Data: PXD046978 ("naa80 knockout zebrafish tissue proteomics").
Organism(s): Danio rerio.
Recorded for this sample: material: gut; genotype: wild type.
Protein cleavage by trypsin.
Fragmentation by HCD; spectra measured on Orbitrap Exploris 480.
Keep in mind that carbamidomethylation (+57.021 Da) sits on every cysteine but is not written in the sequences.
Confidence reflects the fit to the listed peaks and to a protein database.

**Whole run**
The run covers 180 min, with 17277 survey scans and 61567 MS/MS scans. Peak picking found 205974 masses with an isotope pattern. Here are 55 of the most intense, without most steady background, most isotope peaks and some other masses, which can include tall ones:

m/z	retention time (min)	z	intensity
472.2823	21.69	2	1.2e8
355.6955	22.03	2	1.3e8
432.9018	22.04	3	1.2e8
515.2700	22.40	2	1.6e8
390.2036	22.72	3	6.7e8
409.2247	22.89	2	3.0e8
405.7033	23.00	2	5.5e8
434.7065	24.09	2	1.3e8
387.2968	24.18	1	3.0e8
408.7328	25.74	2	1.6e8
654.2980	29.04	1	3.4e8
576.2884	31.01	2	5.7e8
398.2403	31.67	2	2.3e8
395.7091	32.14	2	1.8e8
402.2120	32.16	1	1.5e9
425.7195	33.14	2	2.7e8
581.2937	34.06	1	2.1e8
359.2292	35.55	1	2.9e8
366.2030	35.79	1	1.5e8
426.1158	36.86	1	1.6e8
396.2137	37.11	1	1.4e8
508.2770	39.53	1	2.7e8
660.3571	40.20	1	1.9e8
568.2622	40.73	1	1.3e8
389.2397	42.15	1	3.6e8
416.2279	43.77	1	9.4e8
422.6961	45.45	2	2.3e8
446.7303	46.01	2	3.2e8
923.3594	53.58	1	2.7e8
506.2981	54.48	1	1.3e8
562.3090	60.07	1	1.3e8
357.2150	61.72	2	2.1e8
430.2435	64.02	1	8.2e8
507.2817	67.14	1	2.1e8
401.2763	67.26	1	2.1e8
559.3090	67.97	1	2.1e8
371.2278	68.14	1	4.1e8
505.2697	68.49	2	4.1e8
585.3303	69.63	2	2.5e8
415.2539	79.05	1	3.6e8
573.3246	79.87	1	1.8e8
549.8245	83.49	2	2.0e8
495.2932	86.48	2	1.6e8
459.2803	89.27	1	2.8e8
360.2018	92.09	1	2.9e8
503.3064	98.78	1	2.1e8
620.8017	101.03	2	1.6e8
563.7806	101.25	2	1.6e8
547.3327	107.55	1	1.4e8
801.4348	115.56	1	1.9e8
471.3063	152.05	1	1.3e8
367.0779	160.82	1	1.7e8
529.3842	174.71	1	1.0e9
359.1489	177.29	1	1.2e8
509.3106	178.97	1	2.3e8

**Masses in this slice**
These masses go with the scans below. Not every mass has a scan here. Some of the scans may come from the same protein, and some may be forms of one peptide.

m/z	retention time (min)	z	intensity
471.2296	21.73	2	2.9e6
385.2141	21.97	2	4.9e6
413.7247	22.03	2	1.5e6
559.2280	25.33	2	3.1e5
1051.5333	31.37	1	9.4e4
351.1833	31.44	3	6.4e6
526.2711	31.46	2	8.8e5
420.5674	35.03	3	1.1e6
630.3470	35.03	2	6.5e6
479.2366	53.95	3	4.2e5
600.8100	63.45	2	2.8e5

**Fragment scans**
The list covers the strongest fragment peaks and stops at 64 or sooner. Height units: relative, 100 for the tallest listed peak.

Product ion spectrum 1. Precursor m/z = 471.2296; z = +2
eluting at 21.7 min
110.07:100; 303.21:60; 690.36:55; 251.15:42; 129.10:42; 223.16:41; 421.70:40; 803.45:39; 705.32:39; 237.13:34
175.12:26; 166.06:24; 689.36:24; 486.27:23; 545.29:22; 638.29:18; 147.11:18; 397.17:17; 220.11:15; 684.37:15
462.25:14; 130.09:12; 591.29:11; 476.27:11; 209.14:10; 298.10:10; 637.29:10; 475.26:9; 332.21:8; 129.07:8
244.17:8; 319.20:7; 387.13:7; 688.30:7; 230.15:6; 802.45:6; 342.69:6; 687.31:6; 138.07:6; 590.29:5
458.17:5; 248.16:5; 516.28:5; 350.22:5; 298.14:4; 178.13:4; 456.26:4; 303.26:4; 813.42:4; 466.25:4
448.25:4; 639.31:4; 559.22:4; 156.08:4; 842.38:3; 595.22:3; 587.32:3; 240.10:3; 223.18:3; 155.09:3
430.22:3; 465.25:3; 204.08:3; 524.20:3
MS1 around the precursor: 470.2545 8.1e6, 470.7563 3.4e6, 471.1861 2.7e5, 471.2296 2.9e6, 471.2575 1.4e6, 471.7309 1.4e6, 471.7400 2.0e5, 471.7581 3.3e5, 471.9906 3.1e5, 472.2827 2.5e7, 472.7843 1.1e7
Interpreted peaks:
ion	m/z
y1	147.11
y2	248.16
y3	319.20
y4	448.25
y5	545.29
y6	705.32
y7	842.38
y7²⁺	421.70
b2	237.13
b3	397.17
y1-H2O	129.10
y1-NH3	130.09
y2-H2O	230.15
y6-H2O	687.31
y6-NH3	688.30
a2	209.14
int. PEA	298.14
int. CPE	387.13
int. CPEA	458.17
imm. H	110.07
Best candidate: VHCPEATK
Posterior probability: 99%

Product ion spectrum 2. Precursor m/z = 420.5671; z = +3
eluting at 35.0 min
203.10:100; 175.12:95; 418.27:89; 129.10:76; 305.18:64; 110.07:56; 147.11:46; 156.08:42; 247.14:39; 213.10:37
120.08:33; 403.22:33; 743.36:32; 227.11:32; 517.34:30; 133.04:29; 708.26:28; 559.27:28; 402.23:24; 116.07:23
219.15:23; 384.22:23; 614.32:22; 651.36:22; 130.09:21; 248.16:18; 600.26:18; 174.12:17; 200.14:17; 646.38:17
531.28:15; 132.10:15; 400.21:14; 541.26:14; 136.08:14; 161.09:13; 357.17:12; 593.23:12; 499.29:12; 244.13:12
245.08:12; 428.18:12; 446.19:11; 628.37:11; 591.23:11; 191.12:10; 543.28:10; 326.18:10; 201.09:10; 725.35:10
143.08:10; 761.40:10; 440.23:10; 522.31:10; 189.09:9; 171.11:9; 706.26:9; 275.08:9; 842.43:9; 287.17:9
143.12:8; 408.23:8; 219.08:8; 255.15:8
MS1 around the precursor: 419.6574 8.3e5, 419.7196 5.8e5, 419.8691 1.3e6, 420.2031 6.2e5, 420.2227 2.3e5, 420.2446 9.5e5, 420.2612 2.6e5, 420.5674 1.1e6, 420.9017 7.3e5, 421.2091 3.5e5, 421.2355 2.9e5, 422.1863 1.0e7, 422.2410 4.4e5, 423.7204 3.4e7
Interpreted peaks:
ion	m/z
y1	147.11
y2	248.16
y3	305.18
y4	418.27
y5	517.34
y6	646.38
y7	761.40
b2	200.14
b5	499.29
b6	614.32
b7	743.36
b8	842.43
y1-H2O	129.10
y1-NH3	130.09
y2-NH3²⁺	116.07
y3-H2O	287.17
y6-H2O	628.37
b7-H2O	725.35
Best candidate: AKAEVDEVLGTK
Posterior probability: 99%

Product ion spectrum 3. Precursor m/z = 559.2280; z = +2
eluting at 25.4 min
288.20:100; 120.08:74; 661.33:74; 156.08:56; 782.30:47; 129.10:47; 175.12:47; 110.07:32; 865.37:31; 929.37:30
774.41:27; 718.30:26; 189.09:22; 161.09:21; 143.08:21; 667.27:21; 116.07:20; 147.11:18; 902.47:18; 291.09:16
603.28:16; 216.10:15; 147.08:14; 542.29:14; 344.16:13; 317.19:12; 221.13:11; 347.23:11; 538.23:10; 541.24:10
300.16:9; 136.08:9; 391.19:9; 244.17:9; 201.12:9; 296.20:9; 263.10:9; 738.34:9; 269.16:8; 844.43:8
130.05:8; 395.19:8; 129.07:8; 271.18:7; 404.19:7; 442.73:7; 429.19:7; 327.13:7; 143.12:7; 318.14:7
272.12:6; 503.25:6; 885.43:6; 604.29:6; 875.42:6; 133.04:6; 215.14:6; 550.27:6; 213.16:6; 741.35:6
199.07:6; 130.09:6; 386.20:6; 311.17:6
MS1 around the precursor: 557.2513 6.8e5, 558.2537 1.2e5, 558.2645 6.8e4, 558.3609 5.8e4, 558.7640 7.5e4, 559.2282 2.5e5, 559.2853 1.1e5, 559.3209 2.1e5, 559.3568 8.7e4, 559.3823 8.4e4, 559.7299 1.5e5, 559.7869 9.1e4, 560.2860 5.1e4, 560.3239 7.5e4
Interpreted peaks:
ion	m/z
y1	175.12
y3	391.19
y4	538.23
y5	667.27
y6	782.30
y7	929.37
b2	189.09
y5-CH4SO	603.28
y6-CH4SO	718.30
y7-CH4SO	865.37
b3-H2O	318.14
a2	161.09
imm. F	120.08
Best candidate: STFDEM[Oxidation]SER
Posterior probability: 99%

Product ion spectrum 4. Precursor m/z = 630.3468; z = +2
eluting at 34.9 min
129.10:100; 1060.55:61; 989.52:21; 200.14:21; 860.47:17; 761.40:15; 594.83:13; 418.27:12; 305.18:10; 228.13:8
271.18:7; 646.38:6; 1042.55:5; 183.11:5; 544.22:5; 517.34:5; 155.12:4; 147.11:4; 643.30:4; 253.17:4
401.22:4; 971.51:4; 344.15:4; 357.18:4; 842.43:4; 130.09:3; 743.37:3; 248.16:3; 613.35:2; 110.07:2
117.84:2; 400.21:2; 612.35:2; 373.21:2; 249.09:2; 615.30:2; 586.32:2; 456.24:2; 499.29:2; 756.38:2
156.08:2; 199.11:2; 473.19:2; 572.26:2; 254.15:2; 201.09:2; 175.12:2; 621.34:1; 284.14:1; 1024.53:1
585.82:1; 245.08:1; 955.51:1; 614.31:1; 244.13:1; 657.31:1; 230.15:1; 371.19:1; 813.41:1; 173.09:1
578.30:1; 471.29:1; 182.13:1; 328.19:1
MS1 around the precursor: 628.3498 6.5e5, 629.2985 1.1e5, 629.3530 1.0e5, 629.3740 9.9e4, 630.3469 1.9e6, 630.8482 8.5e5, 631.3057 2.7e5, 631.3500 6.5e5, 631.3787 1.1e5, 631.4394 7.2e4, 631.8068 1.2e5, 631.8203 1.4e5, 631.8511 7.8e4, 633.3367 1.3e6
Same neutral mass as scan 2, at another charge and at about the same time. Shared peaks include scan 2's b8, y1, y2, y3, y4, y5, y6 and y7.
Interpreted peaks:
ion	m/z
y1	147.11
y2	248.16
y3	305.18
y4	418.27
y5	517.34
y6	646.38
y7	761.40
y8	860.47
y9	989.52
y10	1060.55
y11²⁺	594.83
b2	200.14
b3	271.18
b5	499.29
b6	614.31
b8	842.43
b9	955.51
y1-H2O	129.10
y1-NH3	130.09
y2-H2O	230.15
y9-H2O	971.51
y10-H2O	1042.55
y11-H2O²⁺	585.82
b2-H2O	182.13
b2-NH3	183.11
b3-H2O	253.17
b3-NH3	254.15
a5	471.29
a6	586.32
p-H2O²⁺	621.34
int. AE-CO	173.09
int. AE	201.09
int. DE	245.08
int. EVD	344.15
int. EVDE	473.19
Best candidate: AKAEVDEVLGTK
Posterior probability: 99%

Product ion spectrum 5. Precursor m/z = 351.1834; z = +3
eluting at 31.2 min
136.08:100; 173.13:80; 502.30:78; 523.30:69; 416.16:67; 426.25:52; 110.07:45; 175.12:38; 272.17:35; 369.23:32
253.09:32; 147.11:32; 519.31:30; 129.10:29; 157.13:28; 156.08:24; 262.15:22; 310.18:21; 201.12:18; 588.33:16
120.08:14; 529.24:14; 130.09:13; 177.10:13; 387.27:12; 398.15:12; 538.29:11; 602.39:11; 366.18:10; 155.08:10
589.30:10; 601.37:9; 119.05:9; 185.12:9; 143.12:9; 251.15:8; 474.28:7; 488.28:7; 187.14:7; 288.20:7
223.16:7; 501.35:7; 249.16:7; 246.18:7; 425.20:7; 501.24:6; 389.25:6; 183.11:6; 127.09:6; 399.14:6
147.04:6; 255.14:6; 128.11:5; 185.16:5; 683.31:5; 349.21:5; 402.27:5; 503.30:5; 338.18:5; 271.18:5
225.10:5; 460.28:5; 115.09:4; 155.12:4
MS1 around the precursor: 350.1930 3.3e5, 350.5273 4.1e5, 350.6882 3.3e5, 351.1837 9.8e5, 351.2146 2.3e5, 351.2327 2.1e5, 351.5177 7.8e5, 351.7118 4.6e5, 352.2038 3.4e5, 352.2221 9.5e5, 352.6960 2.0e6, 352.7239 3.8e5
Interpreted peaks:
ion	m/z
y1	175.12
y2	272.17
y3	369.23
y3²⁺	185.12
y4	426.25
y5	523.30
y5²⁺	262.15
b3	416.16
b4	529.24
b6	683.31
y2-NH3	255.14
b3-H2O	398.15
int. PG-CO	127.09
int. PG	155.08
int. HI-CO	223.16
int. DH-CO	225.10
int. HI	251.15
int. DH	253.09
int. DHI	366.18
imm. H	110.07
imm. Y	136.08
Best candidate: YDHIPGPPR
Posterior probability: 99%

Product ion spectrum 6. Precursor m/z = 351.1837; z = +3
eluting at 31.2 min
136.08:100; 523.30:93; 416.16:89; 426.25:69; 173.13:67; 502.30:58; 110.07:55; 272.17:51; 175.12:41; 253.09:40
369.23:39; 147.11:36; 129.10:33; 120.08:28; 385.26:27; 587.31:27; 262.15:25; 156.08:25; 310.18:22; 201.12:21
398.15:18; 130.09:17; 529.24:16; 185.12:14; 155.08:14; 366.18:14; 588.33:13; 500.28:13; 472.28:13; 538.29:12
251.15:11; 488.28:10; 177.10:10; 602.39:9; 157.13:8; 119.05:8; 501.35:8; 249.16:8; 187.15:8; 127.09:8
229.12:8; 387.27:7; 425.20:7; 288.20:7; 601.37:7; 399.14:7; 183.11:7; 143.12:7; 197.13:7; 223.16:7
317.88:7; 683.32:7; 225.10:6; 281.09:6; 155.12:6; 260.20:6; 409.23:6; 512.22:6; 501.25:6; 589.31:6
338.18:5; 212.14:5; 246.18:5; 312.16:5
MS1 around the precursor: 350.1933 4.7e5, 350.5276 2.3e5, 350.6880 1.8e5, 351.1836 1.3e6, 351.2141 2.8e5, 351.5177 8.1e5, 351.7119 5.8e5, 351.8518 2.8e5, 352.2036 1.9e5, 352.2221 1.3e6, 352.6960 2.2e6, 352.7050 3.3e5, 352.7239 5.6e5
Same precursor as scan 5 and at about the same time. Shared peaks include that scan's b6, y1, y2, y3, y3²⁺, y4, y5 and y5²⁺.
Interpreted peaks:
ion	m/z
y1	175.12
y2	272.17
y3	369.23
y3²⁺	185.12
y4	426.25
y5	523.30
y5²⁺	262.15
b3	416.16
b4	529.24
b6	683.32
b3-H2O	398.15
int. PG-CO	127.09
int. PG	155.08
int. DH-CO	225.10
int. DH	253.09
int. DHI	366.18
imm. H	110.07
imm. Y	136.08
Best candidate: YDHIPGPPR
Posterior probability: 99%

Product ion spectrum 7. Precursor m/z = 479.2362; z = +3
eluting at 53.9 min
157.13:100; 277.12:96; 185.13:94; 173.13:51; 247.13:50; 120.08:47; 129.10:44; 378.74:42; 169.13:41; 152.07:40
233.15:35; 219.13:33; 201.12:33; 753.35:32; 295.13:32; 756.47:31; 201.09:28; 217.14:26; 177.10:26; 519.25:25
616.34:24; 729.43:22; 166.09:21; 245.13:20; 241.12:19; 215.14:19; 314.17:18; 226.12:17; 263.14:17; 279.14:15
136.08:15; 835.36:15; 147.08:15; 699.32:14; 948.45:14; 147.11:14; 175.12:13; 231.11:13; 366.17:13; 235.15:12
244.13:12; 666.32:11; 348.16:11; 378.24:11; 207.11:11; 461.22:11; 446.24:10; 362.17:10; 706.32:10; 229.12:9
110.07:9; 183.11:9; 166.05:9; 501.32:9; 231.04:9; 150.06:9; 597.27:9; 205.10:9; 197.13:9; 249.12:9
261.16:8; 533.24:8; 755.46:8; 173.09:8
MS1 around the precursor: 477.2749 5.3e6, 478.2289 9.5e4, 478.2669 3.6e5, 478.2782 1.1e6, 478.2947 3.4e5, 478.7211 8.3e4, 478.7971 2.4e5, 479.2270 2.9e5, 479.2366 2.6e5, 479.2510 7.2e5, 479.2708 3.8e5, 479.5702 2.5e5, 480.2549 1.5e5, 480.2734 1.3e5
Interpreted peaks:
ion	m/z
y1	147.11
y2	261.16
y4	446.24
y6	706.32
y7	835.36
y8	948.45
b2	245.13
y1-H2O	129.10
y2-NH3	244.13
a2	217.14
Best candidate: LMDKLEEMANNK
Posterior probability: 90%

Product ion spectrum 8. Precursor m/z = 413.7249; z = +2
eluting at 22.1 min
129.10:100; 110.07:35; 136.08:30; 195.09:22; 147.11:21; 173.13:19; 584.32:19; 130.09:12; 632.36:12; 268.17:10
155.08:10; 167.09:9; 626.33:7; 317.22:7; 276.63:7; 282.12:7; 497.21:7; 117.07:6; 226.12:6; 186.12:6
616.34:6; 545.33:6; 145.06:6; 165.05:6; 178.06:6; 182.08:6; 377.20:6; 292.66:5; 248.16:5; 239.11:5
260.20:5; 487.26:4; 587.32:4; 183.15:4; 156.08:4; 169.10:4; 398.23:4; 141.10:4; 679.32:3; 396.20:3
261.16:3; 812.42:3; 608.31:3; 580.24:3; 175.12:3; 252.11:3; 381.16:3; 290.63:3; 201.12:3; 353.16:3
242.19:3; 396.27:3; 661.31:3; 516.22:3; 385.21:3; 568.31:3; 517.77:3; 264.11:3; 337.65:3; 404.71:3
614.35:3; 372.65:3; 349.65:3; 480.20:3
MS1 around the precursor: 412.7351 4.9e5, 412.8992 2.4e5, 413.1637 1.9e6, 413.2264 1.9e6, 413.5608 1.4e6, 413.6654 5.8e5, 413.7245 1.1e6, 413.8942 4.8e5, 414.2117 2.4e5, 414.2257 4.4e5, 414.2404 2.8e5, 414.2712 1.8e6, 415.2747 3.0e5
Interpreted peaks:
ion	m/z
y1	147.11
y2	248.16
y5	545.33
y6	632.36
y7²⁺	385.21
b2	195.09
b3	282.12
y1-H2O	129.10
y1-NH3	130.09
y6-H2O	614.35
b3-H2O	264.11
a2	167.09
imm. H	110.07
Best candidate: GHSPSLTK
Posterior probability: 99%

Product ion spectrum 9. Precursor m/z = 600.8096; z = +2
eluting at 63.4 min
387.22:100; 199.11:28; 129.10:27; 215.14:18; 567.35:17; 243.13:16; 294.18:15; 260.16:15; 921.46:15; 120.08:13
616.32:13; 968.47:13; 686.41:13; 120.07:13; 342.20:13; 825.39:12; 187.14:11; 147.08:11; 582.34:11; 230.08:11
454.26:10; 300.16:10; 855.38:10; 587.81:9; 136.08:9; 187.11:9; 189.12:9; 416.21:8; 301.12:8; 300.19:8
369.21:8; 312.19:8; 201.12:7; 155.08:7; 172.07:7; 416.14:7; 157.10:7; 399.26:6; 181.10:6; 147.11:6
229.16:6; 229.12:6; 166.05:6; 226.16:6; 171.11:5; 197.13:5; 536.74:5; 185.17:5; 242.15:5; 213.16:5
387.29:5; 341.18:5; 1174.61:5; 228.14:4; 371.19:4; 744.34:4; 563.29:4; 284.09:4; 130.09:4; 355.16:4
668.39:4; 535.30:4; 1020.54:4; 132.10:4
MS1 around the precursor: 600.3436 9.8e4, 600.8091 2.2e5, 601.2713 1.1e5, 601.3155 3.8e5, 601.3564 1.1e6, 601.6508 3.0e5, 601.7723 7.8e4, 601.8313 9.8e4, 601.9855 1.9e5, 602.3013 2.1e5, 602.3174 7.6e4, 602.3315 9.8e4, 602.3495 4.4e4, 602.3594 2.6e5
Interpreted peaks:
ion	m/z
y1	120.07
y6	686.41
b2	172.07
b3	301.12
b4	416.14
b8	855.38
b9	968.47
y2-H2O	215.14
b3-NH3	284.09
Best candidate: NGEDVPKDILT
Posterior probability: 90%

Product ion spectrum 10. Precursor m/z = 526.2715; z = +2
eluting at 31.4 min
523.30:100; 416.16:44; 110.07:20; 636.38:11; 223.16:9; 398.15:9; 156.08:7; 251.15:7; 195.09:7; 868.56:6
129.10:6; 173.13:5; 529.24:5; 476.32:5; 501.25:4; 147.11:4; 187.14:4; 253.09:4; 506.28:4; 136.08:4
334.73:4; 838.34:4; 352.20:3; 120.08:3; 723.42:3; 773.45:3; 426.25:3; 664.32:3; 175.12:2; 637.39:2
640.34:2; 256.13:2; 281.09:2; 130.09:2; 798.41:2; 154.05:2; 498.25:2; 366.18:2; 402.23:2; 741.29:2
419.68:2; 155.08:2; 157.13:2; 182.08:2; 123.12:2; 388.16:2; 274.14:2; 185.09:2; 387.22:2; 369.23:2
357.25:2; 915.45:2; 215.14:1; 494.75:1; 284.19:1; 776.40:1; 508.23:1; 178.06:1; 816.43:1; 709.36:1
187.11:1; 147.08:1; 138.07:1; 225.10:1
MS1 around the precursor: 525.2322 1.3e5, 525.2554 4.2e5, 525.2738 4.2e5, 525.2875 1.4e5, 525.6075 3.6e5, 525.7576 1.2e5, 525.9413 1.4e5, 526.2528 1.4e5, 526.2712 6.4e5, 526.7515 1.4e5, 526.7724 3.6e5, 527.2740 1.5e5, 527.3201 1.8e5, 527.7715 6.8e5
The same neutral mass as scan 5, in a different charge state and at about the same time. Shared peaks include that scan's b3, b4, y1, y3, y4 and y5.
Interpreted peaks:
ion	m/z
y1	175.12
y3	369.23
y4	426.25
y5	523.30
y6	636.38
y7	773.45
y7²⁺	387.22
b3	416.16
b4	529.24
y3-NH3	352.20
y5-NH3	506.28
b3-H2O	398.15
a3	388.16
a4	501.25
int. PG	155.08
int. HI-CO	223.16
int. DH-CO	225.10
int. HI	251.15
int. DH	253.09
int. DHI	366.18
imm. H	110.07
imm. Y	136.08
Best candidate: YDHIPGPPR
Posterior probability: 99%
Probably co-isolated: RPISADSAIM[Oxidation]NPASK [z=3] - y1 147.11, y4 402.23, b6 640.34, y7 776.40, b8 798.41

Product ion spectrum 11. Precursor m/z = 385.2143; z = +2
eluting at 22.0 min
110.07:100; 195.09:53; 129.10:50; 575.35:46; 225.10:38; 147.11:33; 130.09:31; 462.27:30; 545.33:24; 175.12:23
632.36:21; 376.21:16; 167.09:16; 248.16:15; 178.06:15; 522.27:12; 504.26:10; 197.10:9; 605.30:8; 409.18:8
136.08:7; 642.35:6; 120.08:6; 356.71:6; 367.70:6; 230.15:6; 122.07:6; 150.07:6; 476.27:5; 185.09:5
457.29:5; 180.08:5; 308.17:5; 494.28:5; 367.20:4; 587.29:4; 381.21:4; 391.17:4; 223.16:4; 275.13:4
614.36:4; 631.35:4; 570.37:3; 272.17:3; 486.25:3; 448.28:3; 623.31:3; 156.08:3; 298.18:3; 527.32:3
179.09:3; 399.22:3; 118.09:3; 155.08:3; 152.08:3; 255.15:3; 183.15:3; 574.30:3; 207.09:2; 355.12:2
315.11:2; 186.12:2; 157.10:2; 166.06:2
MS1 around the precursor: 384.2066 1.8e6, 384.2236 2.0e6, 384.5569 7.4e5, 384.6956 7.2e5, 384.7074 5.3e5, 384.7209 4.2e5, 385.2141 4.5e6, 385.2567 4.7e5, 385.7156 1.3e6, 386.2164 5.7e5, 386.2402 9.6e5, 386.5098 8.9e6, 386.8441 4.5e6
Against scan 8, this peptide measures about 57.02 Da lighter. The peaks in common include scan 8's y1, y2, y5 and y6. Moved by the same mass: that scan's b3 to 225.10 (b2 here).
Interpreted peaks:
ion	m/z
y1	147.11
y2	248.16
y4	448.28
y5	545.33
y6	632.36
b2	225.10
b4	409.18
b5	522.27
b6	623.31
y1-H2O	129.10
y1-NH3	130.09
y2-H2O	230.15
y5-H2O	527.32
y6-H2O	614.36
y6-NH3²⁺	308.17
b2-H2O	207.09
b4-H2O	391.17
b5-H2O	504.26
a2	197.10
a5	494.28
p-H2O²⁺	376.21
int. SP-CO	157.10
int. SP	185.09
int. PSL	298.18
int. PSLT	399.22
imm. H	110.07
Best candidate: HSPSLTK
Posterior probability: 99%

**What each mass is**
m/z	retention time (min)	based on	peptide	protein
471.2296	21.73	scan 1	VHCPEATK	cyp46a1.2
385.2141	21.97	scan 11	HSPSLTK	cyp46a1.2
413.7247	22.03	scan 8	GHSPSLTK	cyp46a1.2
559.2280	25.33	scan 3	STFDEM[Oxidation]SER	cyp46a1.2
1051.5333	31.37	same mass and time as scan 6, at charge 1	YDHIPGPPR	cyp46a1.2
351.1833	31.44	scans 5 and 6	YDHIPGPPR	cyp46a1.2
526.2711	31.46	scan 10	YDHIPGPPR	cyp46a1.2
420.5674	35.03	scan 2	AKAEVDEVLGTK	cyp46a1.2
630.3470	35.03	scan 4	AKAEVDEVLGTK	cyp46a1.2
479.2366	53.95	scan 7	LMDKLEEMANNK	cyp46a1.2
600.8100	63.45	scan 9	NGEDVPKDILT	cyp46a1.2

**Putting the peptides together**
- Scans 1, 2, 3, 4, 5, 6, 7, 8, 9, 10 and 11: 8 peptides of Cholesterol 24-hydroxylase (cyp46a1.2, A0A8M1PH71). These scans cover residues 35-43, 49-56, 92-99, 160-180, 273-283 and 339-350 of its 501 residues.